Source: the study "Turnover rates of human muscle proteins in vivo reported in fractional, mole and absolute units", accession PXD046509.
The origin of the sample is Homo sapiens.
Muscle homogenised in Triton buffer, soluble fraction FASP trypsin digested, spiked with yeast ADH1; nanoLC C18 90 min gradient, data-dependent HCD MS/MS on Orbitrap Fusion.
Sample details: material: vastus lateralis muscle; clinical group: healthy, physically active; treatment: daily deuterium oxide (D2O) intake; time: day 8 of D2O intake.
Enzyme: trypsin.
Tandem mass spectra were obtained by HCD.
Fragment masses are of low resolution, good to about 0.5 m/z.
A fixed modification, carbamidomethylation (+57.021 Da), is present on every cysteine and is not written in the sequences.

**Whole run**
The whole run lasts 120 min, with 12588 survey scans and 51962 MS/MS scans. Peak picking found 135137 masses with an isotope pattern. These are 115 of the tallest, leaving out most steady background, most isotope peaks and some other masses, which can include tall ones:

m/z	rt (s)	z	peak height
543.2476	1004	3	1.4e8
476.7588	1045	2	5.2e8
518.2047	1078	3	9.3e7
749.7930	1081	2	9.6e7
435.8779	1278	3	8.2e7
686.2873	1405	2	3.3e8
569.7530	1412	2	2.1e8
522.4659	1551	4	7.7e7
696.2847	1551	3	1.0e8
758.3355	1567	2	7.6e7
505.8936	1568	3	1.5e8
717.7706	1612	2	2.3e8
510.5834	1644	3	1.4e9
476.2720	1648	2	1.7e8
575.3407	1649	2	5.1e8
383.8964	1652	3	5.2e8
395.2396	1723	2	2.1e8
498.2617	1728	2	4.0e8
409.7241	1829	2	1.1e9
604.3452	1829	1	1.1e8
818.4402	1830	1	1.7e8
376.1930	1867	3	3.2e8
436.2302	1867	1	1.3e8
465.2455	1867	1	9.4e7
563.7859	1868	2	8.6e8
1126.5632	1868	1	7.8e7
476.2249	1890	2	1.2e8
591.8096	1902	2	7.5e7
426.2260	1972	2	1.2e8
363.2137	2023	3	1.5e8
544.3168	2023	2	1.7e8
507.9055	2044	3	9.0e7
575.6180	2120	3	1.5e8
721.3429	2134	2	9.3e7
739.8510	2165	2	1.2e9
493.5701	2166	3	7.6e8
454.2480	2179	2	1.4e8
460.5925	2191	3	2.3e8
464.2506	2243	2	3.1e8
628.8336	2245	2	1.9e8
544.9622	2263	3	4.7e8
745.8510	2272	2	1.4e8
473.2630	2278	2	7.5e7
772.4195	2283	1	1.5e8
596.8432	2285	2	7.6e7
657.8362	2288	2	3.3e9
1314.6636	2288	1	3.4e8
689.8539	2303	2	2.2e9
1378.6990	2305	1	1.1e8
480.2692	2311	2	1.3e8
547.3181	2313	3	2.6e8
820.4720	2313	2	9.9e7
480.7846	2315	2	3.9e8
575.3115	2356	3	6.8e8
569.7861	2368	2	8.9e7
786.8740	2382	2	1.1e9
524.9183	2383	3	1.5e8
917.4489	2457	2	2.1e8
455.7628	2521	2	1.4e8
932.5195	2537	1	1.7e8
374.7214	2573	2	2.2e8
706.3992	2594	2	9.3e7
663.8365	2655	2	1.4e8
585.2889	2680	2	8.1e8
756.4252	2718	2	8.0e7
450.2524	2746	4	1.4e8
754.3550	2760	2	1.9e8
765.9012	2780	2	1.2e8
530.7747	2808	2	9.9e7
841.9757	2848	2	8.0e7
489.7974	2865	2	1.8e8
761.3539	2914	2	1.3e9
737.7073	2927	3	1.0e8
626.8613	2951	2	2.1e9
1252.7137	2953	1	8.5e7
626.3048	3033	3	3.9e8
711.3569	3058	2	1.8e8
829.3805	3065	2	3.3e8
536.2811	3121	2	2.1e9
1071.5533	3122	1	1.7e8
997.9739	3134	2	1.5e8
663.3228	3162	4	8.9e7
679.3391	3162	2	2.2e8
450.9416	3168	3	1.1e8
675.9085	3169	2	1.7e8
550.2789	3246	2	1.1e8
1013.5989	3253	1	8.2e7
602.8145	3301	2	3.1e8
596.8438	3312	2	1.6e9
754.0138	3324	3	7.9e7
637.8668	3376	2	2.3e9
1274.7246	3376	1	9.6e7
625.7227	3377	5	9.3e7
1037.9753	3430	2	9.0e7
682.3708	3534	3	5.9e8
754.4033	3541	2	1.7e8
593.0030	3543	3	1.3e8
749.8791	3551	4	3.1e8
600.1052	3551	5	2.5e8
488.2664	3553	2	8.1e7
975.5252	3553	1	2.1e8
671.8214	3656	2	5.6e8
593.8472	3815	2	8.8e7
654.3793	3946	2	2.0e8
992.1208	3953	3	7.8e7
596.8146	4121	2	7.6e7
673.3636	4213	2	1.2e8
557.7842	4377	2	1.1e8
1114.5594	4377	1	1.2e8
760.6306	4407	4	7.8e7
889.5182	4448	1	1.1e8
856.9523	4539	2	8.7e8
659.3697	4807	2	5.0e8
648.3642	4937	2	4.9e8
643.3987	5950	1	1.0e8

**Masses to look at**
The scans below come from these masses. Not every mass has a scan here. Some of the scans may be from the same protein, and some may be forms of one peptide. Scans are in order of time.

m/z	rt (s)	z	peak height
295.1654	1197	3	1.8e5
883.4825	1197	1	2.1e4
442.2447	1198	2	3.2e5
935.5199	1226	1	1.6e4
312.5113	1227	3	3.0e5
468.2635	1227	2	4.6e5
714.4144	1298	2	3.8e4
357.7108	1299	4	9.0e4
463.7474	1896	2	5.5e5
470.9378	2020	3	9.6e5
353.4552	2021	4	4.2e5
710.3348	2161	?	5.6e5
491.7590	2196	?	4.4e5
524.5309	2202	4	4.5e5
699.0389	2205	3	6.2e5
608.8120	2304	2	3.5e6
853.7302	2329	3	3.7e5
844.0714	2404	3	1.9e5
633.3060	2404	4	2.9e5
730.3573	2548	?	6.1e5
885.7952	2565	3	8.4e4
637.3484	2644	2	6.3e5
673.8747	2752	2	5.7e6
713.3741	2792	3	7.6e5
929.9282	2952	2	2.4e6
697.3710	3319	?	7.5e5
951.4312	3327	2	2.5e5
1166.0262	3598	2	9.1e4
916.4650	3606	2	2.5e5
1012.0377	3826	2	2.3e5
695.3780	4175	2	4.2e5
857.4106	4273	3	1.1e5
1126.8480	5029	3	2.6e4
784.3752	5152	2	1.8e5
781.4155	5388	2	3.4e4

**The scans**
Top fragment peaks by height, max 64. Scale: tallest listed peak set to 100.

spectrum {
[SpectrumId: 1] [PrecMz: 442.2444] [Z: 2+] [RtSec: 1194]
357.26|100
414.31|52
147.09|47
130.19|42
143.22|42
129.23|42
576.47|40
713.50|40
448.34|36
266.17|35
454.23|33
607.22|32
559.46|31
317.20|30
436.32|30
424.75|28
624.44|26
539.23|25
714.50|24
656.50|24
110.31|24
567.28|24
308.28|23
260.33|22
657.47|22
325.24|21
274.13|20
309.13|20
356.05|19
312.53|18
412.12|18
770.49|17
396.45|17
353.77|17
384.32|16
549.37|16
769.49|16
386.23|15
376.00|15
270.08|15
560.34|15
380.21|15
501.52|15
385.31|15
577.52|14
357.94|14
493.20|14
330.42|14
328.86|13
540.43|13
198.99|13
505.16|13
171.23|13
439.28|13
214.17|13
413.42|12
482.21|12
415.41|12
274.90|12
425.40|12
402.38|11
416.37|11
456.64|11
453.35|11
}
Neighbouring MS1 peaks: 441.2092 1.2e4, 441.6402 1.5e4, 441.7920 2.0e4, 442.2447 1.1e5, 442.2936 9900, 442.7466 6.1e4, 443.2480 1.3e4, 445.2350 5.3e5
Candidate peptides:
1. GLHQMGIK 99%
Labelled peaks:
m/z 357.26: y6²⁺
m/z 147.09: y1
m/z 143.22: a2
m/z 129.23: y1-H2O
m/z 576.47: y5
m/z 713.50: y6
m/z 448.34: y4
m/z 317.20: y3
m/z 436.32: b4
m/z 624.44: b6
m/z 110.31: H immonium
m/z 567.28: b5
m/z 308.28: b3
m/z 260.33: y2
m/z 549.37: b5-H2O
m/z 577.52: y5 M+1
m/z 171.23: b2

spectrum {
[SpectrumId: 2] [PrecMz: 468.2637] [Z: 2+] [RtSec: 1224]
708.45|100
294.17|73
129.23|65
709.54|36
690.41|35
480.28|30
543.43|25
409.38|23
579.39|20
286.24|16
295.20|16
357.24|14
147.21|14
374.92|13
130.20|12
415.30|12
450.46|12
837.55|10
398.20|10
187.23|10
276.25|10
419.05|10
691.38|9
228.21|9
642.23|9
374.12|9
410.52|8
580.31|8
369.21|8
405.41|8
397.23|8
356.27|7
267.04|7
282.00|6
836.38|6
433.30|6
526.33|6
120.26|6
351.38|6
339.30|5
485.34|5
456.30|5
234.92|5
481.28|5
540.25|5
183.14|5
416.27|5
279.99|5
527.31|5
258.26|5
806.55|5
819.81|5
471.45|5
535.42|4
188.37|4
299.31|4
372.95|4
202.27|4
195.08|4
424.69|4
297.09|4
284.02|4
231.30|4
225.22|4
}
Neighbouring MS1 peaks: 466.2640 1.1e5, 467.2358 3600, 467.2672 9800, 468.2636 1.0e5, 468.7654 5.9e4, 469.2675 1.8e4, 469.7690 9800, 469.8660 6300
Candidate peptides:
1. VKEVADFK 99%
Labelled peaks:
m/z 708.45: y6
m/z 294.17: y2
m/z 129.23: y1-H2O
m/z 709.54: y6 M+1
m/z 690.41: y6-H2O
m/z 480.28: y4
m/z 409.38: y3
m/z 579.39: y5
m/z 357.24: b3
m/z 147.21: y1
m/z 276.25: y2-H2O
m/z 419.05: y7²⁺
m/z 228.21: b2
m/z 410.52: y3 M+1
m/z 580.31: y5 M+1
m/z 120.26: F immonium
m/z 339.30: b3-H2O
m/z 456.30: b4
m/z 481.28: y4 M+1
m/z 527.31: b5

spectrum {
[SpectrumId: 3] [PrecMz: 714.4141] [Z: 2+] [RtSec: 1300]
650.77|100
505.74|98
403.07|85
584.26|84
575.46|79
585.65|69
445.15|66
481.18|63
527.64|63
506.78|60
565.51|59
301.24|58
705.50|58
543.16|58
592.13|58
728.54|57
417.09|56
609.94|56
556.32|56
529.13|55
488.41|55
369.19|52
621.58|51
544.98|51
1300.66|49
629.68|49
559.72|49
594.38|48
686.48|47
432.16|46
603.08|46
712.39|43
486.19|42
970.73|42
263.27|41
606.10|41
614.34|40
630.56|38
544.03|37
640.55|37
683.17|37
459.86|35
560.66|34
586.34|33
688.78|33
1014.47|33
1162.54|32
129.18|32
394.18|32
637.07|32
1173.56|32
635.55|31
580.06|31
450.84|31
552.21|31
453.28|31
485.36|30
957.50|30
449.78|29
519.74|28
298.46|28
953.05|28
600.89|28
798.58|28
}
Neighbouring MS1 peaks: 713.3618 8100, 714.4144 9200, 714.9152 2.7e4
Candidate peptides:
1. GAGSGELKVTVKGPK 95%
Labelled peaks:
m/z 301.24: y3
m/z 705.50: precursor-H2O²⁺
m/z 728.54: y7
m/z 129.18: b2 or y1-H2O
m/z 485.36: y9²⁺

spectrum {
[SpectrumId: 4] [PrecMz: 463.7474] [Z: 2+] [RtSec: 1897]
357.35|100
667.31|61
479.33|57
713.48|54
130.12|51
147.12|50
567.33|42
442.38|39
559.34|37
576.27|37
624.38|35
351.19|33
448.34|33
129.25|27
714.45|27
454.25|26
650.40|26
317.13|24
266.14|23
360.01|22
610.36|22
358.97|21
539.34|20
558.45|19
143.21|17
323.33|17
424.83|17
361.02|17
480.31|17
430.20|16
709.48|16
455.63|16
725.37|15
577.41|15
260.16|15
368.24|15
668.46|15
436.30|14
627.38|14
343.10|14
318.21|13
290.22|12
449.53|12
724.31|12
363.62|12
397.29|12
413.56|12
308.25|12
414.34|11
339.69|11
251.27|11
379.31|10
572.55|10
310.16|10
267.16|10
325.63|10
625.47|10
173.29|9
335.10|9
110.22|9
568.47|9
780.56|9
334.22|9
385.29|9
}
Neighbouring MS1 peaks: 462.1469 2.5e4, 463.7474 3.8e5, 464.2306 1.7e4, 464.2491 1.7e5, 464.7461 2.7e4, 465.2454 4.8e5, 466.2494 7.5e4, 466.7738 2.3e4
Against scan 1, the neutral mass is about 43.01 Da heavier. Shared peaks include that scan's y1, y2, y3, y4, y5, y6 and y6²⁺. Moved by the same mass: that scan's b3 to 351.19, b4 to 479.33, b5 to 610.36, b6 to 667.31.
Candidate peptides:
1. (+43.01)-GLHQMGIK 85%
Labelled peaks:
m/z 357.35: y6²⁺
m/z 667.31: b6
m/z 479.33: b4
m/z 713.48: y6
m/z 147.12: y1
m/z 576.27: y5
m/z 351.19: b3
m/z 448.34: y4
m/z 714.45: y6 M+1
m/z 317.13: y3
m/z 610.36: b5
m/z 323.33: a3
m/z 480.31: b4 M+1
m/z 577.41: y5 M+1
m/z 260.16: y2
m/z 668.46: b6 M+1
m/z 449.53: y4 M+1
m/z 110.22: H immonium
m/z 780.56: b7

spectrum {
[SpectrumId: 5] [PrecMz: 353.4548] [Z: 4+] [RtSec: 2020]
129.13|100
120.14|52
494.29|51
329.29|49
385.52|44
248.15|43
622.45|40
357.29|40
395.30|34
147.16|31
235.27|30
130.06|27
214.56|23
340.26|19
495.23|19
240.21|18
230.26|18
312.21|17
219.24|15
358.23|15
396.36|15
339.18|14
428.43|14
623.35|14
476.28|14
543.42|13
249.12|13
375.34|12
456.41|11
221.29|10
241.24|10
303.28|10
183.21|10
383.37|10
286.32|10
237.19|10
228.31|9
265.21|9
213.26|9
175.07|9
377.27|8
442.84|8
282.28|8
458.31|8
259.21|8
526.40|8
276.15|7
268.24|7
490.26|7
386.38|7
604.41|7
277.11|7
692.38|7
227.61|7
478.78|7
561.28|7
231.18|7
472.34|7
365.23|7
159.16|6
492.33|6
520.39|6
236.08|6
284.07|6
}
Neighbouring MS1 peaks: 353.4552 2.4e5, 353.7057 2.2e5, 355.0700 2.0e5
Relative to scan 2, this peptide measures about 475.28 Da heavier. Shared peaks include that scan's b2, b3, b4 and y1.
Candidate peptides:
1. VKEVADFKVFTK 99%
Labelled peaks:
m/z 129.13: y1-H2O
m/z 120.14: F immonium
m/z 494.29: y4
m/z 329.29: a3
m/z 385.52: y6²⁺
m/z 248.15: y2
m/z 622.45: y5
m/z 357.29: b3
m/z 395.30: y3
m/z 147.16: y1
m/z 340.26: b3-NH3
m/z 495.23: y4 M+1
m/z 623.35: y5 M+1
m/z 456.41: b4
m/z 228.31: b2
m/z 377.27: y3-H2O
m/z 442.84: y7²⁺
m/z 604.41: y5-H2O

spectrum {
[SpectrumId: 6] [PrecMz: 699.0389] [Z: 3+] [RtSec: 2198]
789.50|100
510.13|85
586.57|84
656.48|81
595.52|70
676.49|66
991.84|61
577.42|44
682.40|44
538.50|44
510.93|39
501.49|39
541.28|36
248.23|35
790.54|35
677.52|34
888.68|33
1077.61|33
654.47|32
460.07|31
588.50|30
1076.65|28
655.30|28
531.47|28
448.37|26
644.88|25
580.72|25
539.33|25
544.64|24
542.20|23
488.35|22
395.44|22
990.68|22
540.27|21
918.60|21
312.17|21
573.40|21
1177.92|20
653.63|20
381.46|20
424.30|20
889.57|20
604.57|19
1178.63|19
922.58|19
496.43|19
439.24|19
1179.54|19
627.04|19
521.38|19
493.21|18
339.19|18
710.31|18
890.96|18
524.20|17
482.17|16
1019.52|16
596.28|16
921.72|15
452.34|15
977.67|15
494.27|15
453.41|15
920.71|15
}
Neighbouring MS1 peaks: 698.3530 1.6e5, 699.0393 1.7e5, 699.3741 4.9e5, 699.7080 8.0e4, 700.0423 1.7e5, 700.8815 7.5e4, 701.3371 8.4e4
Candidate peptides:
1. LSGGHSLHETSTVLVETVTK 99%
Labelled peaks:
m/z 789.50: b8 or y7
m/z 510.13: b10²⁺
m/z 595.52: b12-H2O²⁺
m/z 676.49: y6
m/z 991.84: y19²⁺
m/z 577.42: y5
m/z 501.49: b10-H2O²⁺
m/z 248.23: y2
m/z 677.52: y6 M+1
m/z 888.68: y8
m/z 460.07: b9²⁺
m/z 1076.65: y10
m/z 448.37: y4
m/z 395.44: b8²⁺ or y7²⁺
m/z 918.60: b9
m/z 424.30: a5
m/z 889.57: y8 M+1
m/z 604.57: b12²⁺
m/z 521.38: b6-H2O
m/z 710.31: b14²⁺
m/z 890.96: y16²⁺
m/z 482.17: y13³⁺
m/z 1019.52: b10
m/z 452.34: b5

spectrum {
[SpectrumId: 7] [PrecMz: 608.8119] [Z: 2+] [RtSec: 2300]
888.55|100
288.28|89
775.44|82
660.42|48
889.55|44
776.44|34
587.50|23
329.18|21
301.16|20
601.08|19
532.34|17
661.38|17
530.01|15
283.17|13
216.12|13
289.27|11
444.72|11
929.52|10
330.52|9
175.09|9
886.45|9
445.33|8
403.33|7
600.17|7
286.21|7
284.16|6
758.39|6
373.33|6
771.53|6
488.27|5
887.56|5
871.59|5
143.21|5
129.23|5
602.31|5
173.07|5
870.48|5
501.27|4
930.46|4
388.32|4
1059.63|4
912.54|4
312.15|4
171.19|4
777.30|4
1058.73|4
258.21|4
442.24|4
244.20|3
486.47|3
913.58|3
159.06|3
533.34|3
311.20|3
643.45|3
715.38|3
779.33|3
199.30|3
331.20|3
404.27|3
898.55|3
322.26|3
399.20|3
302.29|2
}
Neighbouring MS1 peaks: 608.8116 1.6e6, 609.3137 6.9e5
Candidate peptides:
1. (+43.01)-DGIIDKEDLR 75%
Labelled peaks:
m/z 888.55: y7
m/z 288.28: y2
m/z 775.44: y6
m/z 660.42: y5
m/z 889.55: y7 M+1
m/z 776.44: y6 M+1
m/z 329.18: b3
m/z 301.16: a3
m/z 532.34: y4
m/z 661.38: y5 M+1
m/z 530.01: y9²⁺
m/z 216.12: b2
m/z 444.72: y7²⁺
m/z 929.52: b8
m/z 175.09: y1
m/z 403.33: y3
m/z 758.39: y6-NH3
m/z 871.59: y7-NH3
m/z 870.48: y7-H2O
m/z 930.46: b8 M+1
m/z 388.32: y6²⁺
m/z 912.54: b8-NH3
m/z 1058.73: y9
m/z 442.24: b4
m/z 159.06: b1
m/z 533.34: y4 M+1
m/z 311.20: b3-H2O
m/z 643.45: y5-NH3
m/z 404.27: y3 M+1

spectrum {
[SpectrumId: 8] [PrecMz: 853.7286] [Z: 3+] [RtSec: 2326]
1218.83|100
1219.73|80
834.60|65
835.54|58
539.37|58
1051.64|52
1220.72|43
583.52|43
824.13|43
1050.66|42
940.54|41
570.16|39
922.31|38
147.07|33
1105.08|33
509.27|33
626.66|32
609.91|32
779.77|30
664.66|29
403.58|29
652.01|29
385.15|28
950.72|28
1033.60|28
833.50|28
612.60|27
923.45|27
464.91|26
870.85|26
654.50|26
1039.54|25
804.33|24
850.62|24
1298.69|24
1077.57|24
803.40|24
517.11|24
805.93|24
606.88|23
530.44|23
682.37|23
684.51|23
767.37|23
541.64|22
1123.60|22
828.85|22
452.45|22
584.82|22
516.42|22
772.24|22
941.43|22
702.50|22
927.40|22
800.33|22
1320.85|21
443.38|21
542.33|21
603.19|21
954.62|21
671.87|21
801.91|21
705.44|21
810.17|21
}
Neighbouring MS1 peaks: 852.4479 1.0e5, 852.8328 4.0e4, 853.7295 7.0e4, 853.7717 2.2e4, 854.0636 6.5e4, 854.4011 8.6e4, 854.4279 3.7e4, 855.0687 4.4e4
Candidate peptides: not identified

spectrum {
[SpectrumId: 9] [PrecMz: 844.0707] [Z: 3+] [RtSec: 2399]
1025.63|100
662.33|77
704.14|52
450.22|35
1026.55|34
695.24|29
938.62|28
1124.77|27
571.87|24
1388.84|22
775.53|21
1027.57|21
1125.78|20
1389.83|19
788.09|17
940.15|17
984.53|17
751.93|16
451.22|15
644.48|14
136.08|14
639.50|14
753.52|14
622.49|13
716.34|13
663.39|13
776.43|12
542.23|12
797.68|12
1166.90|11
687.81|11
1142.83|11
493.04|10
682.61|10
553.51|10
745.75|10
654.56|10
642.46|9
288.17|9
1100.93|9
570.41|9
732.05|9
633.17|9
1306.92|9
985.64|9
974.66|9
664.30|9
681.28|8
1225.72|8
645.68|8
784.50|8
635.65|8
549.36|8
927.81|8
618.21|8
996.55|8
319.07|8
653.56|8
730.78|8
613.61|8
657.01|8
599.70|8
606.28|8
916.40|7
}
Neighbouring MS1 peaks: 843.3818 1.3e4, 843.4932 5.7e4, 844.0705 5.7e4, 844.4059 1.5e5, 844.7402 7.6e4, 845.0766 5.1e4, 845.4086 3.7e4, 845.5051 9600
Candidate peptides:
1. KANIRDNGDGTYTVSYLPDMSGR 99%
Labelled peaks:
m/z 1025.63: y9
m/z 662.33: y6
m/z 704.14: b13²⁺
m/z 450.22: y4
m/z 1026.55: y9 M+1
m/z 695.24: y12²⁺ or b13-H2O²⁺
m/z 938.62: y8
m/z 1124.77: y10
m/z 571.87: b11²⁺
m/z 1388.84: y12
m/z 775.53: y7
m/z 1125.78: y10 M+1
m/z 1389.83: y12 M+1
m/z 788.09: b15-H2O²⁺
m/z 984.53: b9
m/z 451.22: y4 M+1
m/z 644.48: y6-H2O or b12-H2O²⁺
m/z 136.08: Y immonium
m/z 753.52: b14²⁺
m/z 663.39: y6 M+1
m/z 776.43: y7 M+1
m/z 1142.83: b11
m/z 493.04: b9²⁺
m/z 745.75: y13²⁺
m/z 985.64: b9 M+1
m/z 974.66: y18²⁺ or b18-H2O²⁺
m/z 1225.72: y11
m/z 319.07: y3
m/z 653.56: b12²⁺
m/z 613.61: y11²⁺

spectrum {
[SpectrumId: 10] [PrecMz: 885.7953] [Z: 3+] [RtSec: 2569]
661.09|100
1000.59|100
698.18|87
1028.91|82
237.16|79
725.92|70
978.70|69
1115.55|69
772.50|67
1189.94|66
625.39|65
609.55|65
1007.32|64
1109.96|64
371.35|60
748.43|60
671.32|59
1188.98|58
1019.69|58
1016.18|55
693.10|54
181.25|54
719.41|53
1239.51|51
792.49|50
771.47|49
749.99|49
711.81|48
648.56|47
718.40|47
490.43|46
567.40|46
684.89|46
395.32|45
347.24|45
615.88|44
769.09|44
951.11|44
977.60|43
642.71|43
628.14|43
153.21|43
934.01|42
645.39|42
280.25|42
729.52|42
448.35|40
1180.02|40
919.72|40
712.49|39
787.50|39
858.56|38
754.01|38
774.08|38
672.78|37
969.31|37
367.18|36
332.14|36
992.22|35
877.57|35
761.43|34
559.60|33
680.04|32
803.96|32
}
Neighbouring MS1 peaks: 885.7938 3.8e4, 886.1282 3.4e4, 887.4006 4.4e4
Candidate peptides: no reliable match

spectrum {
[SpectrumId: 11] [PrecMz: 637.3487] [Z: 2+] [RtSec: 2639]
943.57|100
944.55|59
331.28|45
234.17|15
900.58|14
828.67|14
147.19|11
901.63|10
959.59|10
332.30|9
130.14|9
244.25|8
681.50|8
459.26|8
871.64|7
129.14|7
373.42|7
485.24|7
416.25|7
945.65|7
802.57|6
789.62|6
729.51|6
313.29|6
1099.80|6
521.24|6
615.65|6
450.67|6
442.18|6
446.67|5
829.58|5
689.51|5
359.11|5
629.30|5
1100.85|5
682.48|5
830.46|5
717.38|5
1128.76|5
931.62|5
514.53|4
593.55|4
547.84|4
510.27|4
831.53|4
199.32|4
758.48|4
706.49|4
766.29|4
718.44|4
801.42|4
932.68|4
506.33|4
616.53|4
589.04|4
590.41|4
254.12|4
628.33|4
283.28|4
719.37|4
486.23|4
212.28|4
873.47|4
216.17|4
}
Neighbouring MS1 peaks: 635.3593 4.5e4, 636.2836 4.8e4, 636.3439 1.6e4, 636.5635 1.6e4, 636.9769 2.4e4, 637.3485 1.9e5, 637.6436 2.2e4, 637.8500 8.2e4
Candidate peptides:
1. (+43.01)-ATIRPVFDPSK 75%
Labelled peaks:
m/z 943.57: b8
m/z 944.55: b8 M+1
m/z 331.28: y3
m/z 234.17: y2
m/z 828.67: b7
m/z 147.19: y1
m/z 130.14: y1-NH3
m/z 681.50: b6
m/z 129.14: y1-H2O
m/z 789.62: y7
m/z 313.29: y3-H2O
m/z 829.58: b7 M+1

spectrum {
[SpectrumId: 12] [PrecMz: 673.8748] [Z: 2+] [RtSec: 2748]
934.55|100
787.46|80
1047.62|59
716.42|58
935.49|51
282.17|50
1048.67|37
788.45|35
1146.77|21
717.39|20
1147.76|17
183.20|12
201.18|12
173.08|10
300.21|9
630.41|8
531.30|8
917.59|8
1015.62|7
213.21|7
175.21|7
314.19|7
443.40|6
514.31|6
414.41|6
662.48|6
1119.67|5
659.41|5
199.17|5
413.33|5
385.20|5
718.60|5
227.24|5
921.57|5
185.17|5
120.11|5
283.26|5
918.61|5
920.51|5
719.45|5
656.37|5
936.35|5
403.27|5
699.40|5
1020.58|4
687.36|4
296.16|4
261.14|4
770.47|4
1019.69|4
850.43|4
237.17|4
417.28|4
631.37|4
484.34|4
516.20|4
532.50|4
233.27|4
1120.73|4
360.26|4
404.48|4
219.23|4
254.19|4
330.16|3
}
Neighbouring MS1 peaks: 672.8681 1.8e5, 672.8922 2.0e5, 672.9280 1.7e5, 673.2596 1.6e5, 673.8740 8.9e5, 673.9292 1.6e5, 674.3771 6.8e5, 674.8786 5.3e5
Candidate peptides:
1. VTVLFAGQNIER 99%
Labelled peaks:
m/z 934.55: y8
m/z 787.46: y7
m/z 1047.62: y9
m/z 716.42: y6
m/z 935.49: y8 M+1
m/z 282.17: b3-H2O
m/z 1048.67: y9 M+1
m/z 788.45: y7 M+1
m/z 1146.77: y10
m/z 717.39: y6 M+1
m/z 1147.76: y10 M+1
m/z 183.20: b2-H2O
m/z 201.18: b2
m/z 173.08: a2
m/z 300.21: b3
m/z 531.30: y4
m/z 917.59: y8-NH3
m/z 1015.62: a10
m/z 175.21: y1
m/z 514.31: y4-NH3
m/z 659.41: y5
m/z 413.33: b4
m/z 120.11: F immonium
m/z 918.61: y8-NH3 M+1
m/z 699.40: y6-NH3
m/z 770.47: y7-NH3
m/z 417.28: y3

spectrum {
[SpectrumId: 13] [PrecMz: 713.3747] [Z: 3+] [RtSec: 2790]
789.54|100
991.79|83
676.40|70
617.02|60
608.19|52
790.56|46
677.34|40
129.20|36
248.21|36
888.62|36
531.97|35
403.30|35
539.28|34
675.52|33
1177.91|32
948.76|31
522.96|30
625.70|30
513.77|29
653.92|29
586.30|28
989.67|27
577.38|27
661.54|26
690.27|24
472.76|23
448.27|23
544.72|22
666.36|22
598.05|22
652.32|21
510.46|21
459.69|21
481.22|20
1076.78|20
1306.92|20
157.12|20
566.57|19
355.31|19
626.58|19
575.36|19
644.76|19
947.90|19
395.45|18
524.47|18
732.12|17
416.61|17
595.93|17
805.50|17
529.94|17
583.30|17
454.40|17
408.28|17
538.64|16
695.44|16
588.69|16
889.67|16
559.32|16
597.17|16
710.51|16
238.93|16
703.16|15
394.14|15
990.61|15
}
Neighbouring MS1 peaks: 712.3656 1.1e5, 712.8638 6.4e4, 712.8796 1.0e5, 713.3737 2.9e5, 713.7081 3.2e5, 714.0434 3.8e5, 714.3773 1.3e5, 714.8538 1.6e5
Against scan 6, this peptide measures about 43.01 Da heavier. Recurring here: that scan's y2, y4, y5, y6, y8, y10 and y19²⁺. Shifted by that mass, divided by the ion's charge: scan 6's b9²⁺ to 481.22, b10²⁺ to 531.97, b14²⁺ to 732.12.
Candidate peptides:
1. (+43.01)-LSGGHSLHETSTVLVETVTK 85%
Labelled peaks:
m/z 789.54: y7
m/z 991.79: y19²⁺
m/z 676.40: y6
m/z 617.02: b12-H2O²⁺
m/z 790.56: y7 M+1
m/z 677.34: y6 M+1
m/z 129.20: a1 or y1-H2O
m/z 248.21: y2
m/z 888.62: y8
m/z 531.97: b10²⁺
m/z 539.28: y10²⁺
m/z 675.52: b13²⁺
m/z 1177.91: y11
m/z 522.96: b10-H2O²⁺
m/z 653.92: y12²⁺
m/z 989.67: y9
m/z 577.38: y5
m/z 661.54: y19³⁺
m/z 448.27: y4
m/z 666.36: b13-H2O²⁺
m/z 598.05: b17³⁺
m/z 481.22: b9²⁺
m/z 1076.78: y10
m/z 1306.92: y12
m/z 157.12: b1
m/z 566.57: b11-H2O²⁺
m/z 575.36: b11²⁺
m/z 395.45: y7²⁺
m/z 732.12: b14²⁺
m/z 529.94: y10-H2O²⁺
m/z 695.44: b7
m/z 889.67: y8 M+1
m/z 990.61: y9 M+1

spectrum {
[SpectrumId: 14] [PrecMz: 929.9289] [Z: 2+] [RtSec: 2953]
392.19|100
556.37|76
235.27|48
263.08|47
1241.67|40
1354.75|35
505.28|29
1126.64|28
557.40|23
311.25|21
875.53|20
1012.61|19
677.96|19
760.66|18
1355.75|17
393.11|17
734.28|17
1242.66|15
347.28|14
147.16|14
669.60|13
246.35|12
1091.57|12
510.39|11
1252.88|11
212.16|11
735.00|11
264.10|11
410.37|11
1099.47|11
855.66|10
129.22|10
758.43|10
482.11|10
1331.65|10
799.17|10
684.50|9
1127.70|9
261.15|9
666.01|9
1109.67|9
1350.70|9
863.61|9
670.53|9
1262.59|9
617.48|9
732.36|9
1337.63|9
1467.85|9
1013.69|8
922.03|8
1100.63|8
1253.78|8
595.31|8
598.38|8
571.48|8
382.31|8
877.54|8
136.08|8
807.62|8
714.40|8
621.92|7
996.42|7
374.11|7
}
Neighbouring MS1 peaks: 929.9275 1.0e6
Candidate peptides:
1. DFEIIDNHDYSYTVK 99%
Labelled peaks:
m/z 392.19: b3
m/z 235.27: a2
m/z 263.08: b2
m/z 1241.67: y10
m/z 1354.75: y11
m/z 505.28: b4
m/z 1126.64: y9
m/z 875.53: y7
m/z 1012.61: y8
m/z 677.96: y11²⁺
m/z 1355.75: y11 M+1
m/z 393.11: b3 M+1
m/z 1242.66: y10 M+1
m/z 347.28: y3
m/z 147.16: y1
m/z 246.35: y2
m/z 510.39: y4
m/z 1099.47: b9
m/z 129.22: y1-H2O
m/z 1331.65: b11-H2O
m/z 799.17: y13²⁺
m/z 1127.70: y9 M+1
m/z 1109.67: y9-NH3
m/z 1262.59: b10
m/z 1467.85: y12
m/z 1013.69: y8 M+1
m/z 1100.63: b9 M+1
m/z 136.08: Y immonium
m/z 807.62: b13²⁺
m/z 374.11: b3-H2O

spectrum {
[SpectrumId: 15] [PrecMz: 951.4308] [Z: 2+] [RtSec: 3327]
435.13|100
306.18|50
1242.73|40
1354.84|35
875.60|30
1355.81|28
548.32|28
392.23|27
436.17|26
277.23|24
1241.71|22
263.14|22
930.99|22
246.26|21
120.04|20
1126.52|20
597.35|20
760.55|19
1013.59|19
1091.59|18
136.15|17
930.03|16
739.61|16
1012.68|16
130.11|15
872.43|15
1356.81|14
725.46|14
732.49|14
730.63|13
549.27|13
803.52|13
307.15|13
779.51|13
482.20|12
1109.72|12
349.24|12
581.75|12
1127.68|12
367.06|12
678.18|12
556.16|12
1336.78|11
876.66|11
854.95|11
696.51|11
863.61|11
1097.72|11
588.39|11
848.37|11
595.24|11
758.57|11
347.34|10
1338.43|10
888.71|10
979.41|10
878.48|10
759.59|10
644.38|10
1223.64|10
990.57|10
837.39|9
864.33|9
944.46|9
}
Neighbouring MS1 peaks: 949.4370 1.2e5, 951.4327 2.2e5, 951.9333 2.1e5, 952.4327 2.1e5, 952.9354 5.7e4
Against scan 14, the neutral mass is about 43.00 Da heavier. The peaks in common include scan 14's y2, y3, y7, y8, y9, y10, y11 and y11²⁺. Moved by the same mass: that scan's b2 to 306.18, b3 to 435.13, b4 to 548.32.
Candidate peptides:
1. (+43.01)-DFEIIDNHDYSYTVK 85%
Labelled peaks:
m/z 435.13: b3
m/z 306.18: b2
m/z 1354.84: y11
m/z 875.60: y7
m/z 1355.81: y11 M+1
m/z 548.32: b4
m/z 436.17: b3 M+1
m/z 1241.71: y10
m/z 246.26: y2
m/z 120.04: F immonium
m/z 1126.52: y9
m/z 597.35: y5
m/z 760.55: y6
m/z 136.15: Y immonium
m/z 1012.68: y8
m/z 130.11: y1-NH3
m/z 872.43: b7-H2O or y14²⁺
m/z 549.27: b4 M+1
m/z 1127.68: y9 M+1
m/z 678.18: y11²⁺
m/z 1336.78: y11-H2O
m/z 876.66: y7 M+1
m/z 347.34: y3
m/z 1223.64: y10-H2O

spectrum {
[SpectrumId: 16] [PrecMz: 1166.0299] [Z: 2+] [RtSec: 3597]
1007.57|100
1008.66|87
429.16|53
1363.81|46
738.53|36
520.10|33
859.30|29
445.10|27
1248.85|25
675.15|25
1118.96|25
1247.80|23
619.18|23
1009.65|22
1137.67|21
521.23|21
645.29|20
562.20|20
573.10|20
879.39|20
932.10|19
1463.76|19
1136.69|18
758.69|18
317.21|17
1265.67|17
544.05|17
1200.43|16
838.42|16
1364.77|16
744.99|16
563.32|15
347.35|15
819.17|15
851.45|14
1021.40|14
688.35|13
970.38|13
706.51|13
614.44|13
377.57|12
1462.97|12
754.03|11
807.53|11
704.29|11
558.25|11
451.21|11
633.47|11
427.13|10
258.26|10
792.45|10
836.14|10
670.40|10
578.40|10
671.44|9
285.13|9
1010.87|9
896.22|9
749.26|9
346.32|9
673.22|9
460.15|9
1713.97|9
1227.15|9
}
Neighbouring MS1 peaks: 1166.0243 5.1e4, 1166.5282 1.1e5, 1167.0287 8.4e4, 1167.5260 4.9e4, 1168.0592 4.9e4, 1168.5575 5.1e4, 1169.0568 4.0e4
Candidate peptides:
1. (+43.01)-DGSCGVSYVVQEPGDYEVSIK 35%
Labelled peaks:
m/z 1007.57: y9
m/z 1363.81: y12
m/z 738.53: y6
m/z 520.10: b5
m/z 445.10: b4-H2O
m/z 619.18: b6
m/z 1136.69: y10
m/z 1364.77: y12 M+1
m/z 347.35: y3
m/z 851.45: b8-H2O
m/z 688.35: b7-H2O
m/z 706.51: b7
m/z 1462.97: y13
m/z 285.13: b3-H2O

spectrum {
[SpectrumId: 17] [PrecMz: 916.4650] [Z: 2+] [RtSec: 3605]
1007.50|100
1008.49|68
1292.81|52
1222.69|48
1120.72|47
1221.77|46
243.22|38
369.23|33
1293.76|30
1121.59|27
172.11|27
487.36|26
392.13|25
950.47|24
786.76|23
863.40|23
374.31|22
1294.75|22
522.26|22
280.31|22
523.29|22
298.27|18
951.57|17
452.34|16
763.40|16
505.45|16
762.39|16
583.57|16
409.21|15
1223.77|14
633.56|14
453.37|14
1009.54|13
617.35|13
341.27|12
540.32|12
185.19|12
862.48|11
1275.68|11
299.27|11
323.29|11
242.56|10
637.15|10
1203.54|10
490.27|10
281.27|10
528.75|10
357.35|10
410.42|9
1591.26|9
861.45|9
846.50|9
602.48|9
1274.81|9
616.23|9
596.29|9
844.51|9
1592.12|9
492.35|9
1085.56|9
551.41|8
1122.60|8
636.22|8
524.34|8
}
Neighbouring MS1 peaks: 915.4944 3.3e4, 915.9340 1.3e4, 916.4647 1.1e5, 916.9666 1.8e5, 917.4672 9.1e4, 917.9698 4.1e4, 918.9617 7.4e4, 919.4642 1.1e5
Candidate peptides:
1. (+43.01)-QAPSIATIGSTCDLNLK 90%
Labelled peaks:
m/z 1007.50: y9
m/z 1008.49: y9 M+1
m/z 1292.81: y12
m/z 1120.72: y10
m/z 1221.77: y11
m/z 243.22: b2
m/z 1293.76: y12 M+1
m/z 1121.59: y10 M+1
m/z 172.11: b1
m/z 487.36: y4
m/z 950.47: y8
m/z 863.40: y7
m/z 374.31: y3
m/z 522.26: b5-H2O
m/z 762.39: y6
m/z 409.21: b4-H2O
m/z 540.32: b5
m/z 1275.68: y12-NH3
m/z 323.29: b3-NH3
m/z 357.35: y3-NH3
m/z 846.50: y7-NH3
m/z 602.48: y5

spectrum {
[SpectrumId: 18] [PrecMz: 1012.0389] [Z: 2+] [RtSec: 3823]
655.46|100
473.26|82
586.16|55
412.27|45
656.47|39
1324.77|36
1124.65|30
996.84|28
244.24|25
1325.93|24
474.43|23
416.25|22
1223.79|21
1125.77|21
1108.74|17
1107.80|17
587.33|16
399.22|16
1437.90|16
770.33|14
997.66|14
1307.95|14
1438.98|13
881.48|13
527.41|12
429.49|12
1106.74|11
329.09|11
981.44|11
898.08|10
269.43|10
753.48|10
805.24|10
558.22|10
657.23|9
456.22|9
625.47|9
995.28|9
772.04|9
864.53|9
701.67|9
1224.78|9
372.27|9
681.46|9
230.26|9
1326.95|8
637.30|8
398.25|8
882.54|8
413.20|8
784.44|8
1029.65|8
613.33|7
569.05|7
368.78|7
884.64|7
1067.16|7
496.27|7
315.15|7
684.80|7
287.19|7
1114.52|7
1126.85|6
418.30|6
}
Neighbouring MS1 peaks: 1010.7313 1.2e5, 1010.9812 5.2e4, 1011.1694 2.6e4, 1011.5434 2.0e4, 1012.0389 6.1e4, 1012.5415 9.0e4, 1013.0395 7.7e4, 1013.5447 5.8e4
Candidate peptides:
1. (+43.01)-DAGEGLLTVQILDPEGKPK 60%
Labelled peaks:
m/z 655.46: y6
m/z 473.26: b5
m/z 586.16: b6
m/z 412.27: y4-NH3
m/z 656.47: y6 M+1
m/z 1324.77: y12
m/z 1124.65: y10
m/z 244.24: y2
m/z 1325.93: y12 M+1
m/z 474.43: b5 M+1
m/z 416.25: b4
m/z 1223.79: y11
m/z 1125.77: y10 M+1
m/z 587.33: b6 M+1
m/z 399.22: b4-NH3
m/z 1437.90: y13
m/z 770.33: y7
m/z 1438.98: y13 M+1
m/z 881.48: b9-H2O
m/z 429.49: y4
m/z 1106.74: y10-H2O
m/z 753.48: y7-NH3
m/z 456.22: b5-NH3
m/z 1224.78: y11 M+1
m/z 372.27: y3
m/z 681.46: b7-H2O
m/z 230.26: b2
m/z 398.25: b4-H2O
m/z 882.54: b9-H2O M+1
m/z 413.20: y4-NH3 M+1
m/z 287.19: b3

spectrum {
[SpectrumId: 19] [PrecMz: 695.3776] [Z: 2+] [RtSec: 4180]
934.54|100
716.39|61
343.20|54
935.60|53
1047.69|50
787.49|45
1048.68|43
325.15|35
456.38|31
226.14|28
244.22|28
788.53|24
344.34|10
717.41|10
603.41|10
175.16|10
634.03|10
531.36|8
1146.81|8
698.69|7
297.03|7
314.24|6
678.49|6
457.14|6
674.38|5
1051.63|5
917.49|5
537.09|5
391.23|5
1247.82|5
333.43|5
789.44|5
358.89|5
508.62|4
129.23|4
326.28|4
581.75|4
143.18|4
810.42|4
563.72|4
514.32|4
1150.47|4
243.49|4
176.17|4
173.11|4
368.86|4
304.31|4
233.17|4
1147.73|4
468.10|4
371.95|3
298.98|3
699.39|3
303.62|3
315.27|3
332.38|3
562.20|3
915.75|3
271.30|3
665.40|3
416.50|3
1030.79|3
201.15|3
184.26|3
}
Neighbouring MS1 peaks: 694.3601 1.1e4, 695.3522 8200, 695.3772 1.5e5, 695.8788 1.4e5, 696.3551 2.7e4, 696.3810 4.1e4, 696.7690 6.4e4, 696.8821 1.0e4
Relative to scan 12, the neutral mass is about 43.01 Da heavier. The peaks in common include scan 12's y1, y4, y6, y7, y8, y9 and y10. Moved by the same mass: scan 12's b2 to 244.22, b3 to 343.20, b4 to 456.38.
Candidate peptides:
1. (+43.01)-VTVLFAGQNIER 85%
Labelled peaks:
m/z 934.54: y8
m/z 716.39: y6
m/z 343.20: b3
m/z 935.60: y8 M+1
m/z 1047.69: y9
m/z 787.49: y7
m/z 325.15: b3-H2O
m/z 456.38: b4
m/z 226.14: b2-H2O
m/z 244.22: b2
m/z 788.53: y7 M+1
m/z 717.41: y6 M+1
m/z 603.41: b5
m/z 175.16: y1
m/z 531.36: y4
m/z 1146.81: y10
m/z 674.38: b6
m/z 917.49: y8-NH3
m/z 1247.82: y11
m/z 358.89: y6²⁺
m/z 143.18: b1
m/z 514.32: y4-NH3
m/z 304.31: y2
m/z 1147.73: y10 M+1
m/z 699.39: y6-NH3

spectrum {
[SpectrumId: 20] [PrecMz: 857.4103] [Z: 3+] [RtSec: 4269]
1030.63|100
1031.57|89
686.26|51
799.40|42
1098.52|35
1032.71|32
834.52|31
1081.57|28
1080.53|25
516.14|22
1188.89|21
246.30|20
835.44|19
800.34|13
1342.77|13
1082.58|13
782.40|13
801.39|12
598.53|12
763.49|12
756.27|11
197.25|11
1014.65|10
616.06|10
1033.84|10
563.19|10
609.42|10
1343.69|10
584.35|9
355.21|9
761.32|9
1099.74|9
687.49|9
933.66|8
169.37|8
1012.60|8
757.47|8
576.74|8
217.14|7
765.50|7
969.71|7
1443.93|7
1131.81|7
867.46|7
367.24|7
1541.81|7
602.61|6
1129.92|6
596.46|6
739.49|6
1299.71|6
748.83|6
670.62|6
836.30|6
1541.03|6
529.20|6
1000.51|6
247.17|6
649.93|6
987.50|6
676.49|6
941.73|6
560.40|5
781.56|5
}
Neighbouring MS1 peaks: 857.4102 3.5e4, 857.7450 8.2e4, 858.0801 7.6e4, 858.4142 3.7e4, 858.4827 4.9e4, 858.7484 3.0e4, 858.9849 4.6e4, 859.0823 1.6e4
Candidate peptides:
1. (+43.01)-FNDEHIPDSPFVVPVASLSDDAR 80%
Labelled peaks:
m/z 1030.63: y10
m/z 686.26: b5
m/z 799.40: b6
m/z 1098.52: b9
m/z 834.52: y8
m/z 1081.57: b9-NH3
m/z 1080.53: b9-H2O
m/z 516.14: y10²⁺
m/z 246.30: y2
m/z 835.44: y8 M+1
m/z 800.34: b6 M+1
m/z 1342.77: b11
m/z 1082.58: b9-NH3 M+1
m/z 782.40: b6-NH3
m/z 598.53: b10²⁺
m/z 763.49: y7
m/z 756.27: y21³⁺
m/z 1343.69: b11 M+1
m/z 933.66: y9
m/z 1012.60: y10-H2O
m/z 1541.81: y15-H2O
m/z 676.49: y6
m/z 781.56: b6-H2O

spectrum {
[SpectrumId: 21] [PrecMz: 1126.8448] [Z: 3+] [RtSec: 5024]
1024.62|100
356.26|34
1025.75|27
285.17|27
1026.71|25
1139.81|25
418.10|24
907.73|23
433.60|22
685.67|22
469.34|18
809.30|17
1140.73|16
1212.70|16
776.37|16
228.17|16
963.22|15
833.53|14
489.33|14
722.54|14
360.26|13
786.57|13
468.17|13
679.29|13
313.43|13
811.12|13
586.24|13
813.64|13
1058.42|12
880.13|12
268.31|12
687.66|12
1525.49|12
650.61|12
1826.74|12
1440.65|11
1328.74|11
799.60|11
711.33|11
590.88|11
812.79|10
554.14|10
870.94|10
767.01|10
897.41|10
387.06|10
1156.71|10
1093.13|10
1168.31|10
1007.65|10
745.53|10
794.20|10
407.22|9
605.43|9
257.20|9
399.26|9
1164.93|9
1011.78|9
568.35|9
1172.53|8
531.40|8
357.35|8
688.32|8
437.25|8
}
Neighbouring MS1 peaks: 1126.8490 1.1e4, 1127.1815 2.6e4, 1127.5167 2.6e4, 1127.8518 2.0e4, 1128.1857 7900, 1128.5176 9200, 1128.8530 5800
Candidate peptides:
1. (+43.01)-ALGALVDNCAPGLCPDWEAWDPNQPVENAR 40%
Labelled peaks:
m/z 1024.62: y9
m/z 356.26: b4
m/z 1025.75: y9 M+1
m/z 285.17: b3
m/z 469.34: b5
m/z 228.17: b2
m/z 489.33: y4
m/z 360.26: y3
m/z 1826.74: y15
m/z 257.20: a3
m/z 568.35: b6
m/z 357.35: b4 M+1

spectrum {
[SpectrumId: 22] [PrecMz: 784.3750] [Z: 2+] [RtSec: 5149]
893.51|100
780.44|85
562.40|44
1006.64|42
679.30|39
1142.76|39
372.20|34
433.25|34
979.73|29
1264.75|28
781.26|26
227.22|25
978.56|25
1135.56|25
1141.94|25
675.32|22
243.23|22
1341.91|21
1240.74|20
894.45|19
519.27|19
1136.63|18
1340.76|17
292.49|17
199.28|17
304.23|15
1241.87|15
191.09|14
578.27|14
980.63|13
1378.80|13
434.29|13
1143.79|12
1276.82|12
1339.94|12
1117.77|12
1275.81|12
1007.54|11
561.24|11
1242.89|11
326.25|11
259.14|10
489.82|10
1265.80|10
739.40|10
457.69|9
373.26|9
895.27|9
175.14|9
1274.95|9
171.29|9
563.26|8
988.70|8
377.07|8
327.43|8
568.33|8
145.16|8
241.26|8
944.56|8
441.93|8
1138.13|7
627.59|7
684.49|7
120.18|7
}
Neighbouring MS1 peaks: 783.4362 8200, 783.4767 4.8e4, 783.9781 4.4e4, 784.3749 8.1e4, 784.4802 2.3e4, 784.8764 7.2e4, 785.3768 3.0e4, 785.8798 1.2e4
Candidate peptides:
1. (+43.01)-FLEELLTTQCDR 90%
Labelled peaks:
m/z 893.51: y7
m/z 780.44: y6
m/z 562.40: b4
m/z 1006.64: y8
m/z 679.30: y5
m/z 433.25: b3
m/z 1264.75: y10
m/z 781.26: y6 M+1
m/z 1135.56: y9
m/z 675.32: b5
m/z 894.45: y7 M+1
m/z 1136.63: y9 M+1
m/z 304.23: b2
m/z 191.09: b1
m/z 578.27: y4
m/z 434.29: b3 M+1
m/z 1007.54: y8 M+1
m/z 561.24: y4-NH3
m/z 1265.80: y10 M+1
m/z 175.14: y1
m/z 563.26: b4 M+1
m/z 568.33: y9²⁺
m/z 120.18: F immonium

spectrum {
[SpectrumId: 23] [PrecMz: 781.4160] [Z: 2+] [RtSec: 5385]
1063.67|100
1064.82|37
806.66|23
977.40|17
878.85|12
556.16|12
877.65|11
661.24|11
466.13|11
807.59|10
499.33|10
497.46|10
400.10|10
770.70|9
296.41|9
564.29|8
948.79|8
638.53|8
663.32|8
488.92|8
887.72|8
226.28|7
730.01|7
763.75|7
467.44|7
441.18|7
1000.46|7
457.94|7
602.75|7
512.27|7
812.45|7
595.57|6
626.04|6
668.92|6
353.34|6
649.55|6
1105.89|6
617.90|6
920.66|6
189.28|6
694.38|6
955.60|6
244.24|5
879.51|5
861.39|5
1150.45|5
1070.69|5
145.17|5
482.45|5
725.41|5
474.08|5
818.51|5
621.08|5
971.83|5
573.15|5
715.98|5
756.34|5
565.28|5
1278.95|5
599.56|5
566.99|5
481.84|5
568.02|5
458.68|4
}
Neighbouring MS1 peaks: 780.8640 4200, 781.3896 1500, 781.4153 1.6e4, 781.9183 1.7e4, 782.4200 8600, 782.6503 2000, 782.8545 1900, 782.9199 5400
Candidate peptides:
1. (+43.01)-LENVSVALEFLER 80%
Labelled peaks:
m/z 1063.67: y9
m/z 1064.82: y9 M+1
m/z 806.66: y6
m/z 877.65: y7
m/z 807.59: y6 M+1
m/z 499.33: b4
m/z 400.10: b3
m/z 564.29: y4
m/z 488.92: y8²⁺
m/z 482.45: b4-NH3
m/z 756.34: b7

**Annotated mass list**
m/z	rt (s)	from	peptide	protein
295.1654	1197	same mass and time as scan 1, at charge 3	GLHQMGIK	FLNC
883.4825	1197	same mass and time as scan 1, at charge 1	GLHQMGIK	FLNC
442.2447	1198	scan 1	GLHQMGIK	FLNC
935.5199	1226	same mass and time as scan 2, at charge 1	VKEVADFK	FLNC
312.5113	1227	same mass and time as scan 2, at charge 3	VKEVADFK	FLNC
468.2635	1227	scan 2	VKEVADFK	FLNC
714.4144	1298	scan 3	GAGSGELKVTVKGPK	FLNC (or a close relative)
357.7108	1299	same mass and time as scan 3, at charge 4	GAGSGELKVTVKGPK	FLNC (or a close relative)
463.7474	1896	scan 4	(+43.01)-GLHQMGIK	FLNC
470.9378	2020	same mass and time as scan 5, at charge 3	VKEVADFKVFTK	FLNC
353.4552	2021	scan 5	VKEVADFKVFTK	FLNC
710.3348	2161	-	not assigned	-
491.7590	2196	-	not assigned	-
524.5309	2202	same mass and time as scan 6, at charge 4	LSGGHSLHETSTVLVETVTK	FLNC
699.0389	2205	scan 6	LSGGHSLHETSTVLVETVTK	FLNC
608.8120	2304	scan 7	(+43.01)-DGIIDKEDLR (uncertain)	MYL11, if the peptide is right
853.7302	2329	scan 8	not assigned	-
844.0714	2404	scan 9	KANIRDNGDGTYTVSYLPDMSGR	FLNC
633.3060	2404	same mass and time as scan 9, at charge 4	KANIRDNGDGTYTVSYLPDMSGR	FLNC
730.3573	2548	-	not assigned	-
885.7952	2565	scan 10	not assigned	-
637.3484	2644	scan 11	(+43.01)-ATIRPVFDPSK (uncertain)	FLNC, if the peptide is right
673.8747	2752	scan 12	VTVLFAGQNIER	FLNC
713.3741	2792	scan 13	(+43.01)-LSGGHSLHETSTVLVETVTK	FLNC
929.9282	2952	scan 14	DFEIIDNHDYSYTVK	FLNC
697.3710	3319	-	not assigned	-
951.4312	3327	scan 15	(+43.01)-DFEIIDNHDYSYTVK	FLNC
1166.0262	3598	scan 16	(+43.01)-DGSCGVSYVVQEPGDYEVSIK (only a guess)	FLNC, if the peptide is right
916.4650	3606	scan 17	(+43.01)-QAPSIATIGSTCDLNLK	FLNC
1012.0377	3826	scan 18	(+43.01)-DAGEGLLTVQILDPEGKPK (uncertain)	FLNC, if the peptide is right
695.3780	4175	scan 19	(+43.01)-VTVLFAGQNIER	FLNC
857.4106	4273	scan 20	(+43.01)-FNDEHIPDSPFVVPVASLSDDAR (uncertain)	FLNC, if the peptide is right
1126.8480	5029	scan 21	(+43.01)-ALGALVDNCAPGLCPDWEAWDPNQPVENAR (only a guess)	FLNC, if the peptide is right
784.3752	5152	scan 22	(+43.01)-FLEELLTTQCDR	MYL11
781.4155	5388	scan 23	(+43.01)-LENVSVALEFLER (uncertain)	FLNC, if the peptide is right

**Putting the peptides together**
- Scans 1, 2, 3, 4, 5, 6, 9, 12, 13, 14, 15, 17 and 19: 9 peptides of Filamin-C (FLNC, Q14315). These scans cover residues 350-361, 491-517, 917-931, 1587-1609, 1832-1839, 2143-2159 and 2597-2616 of its 2725 residues. 1 of the peptides could also come from a close relative. Scans 11, 16, 18, 20, 21 and 23 may belong here too.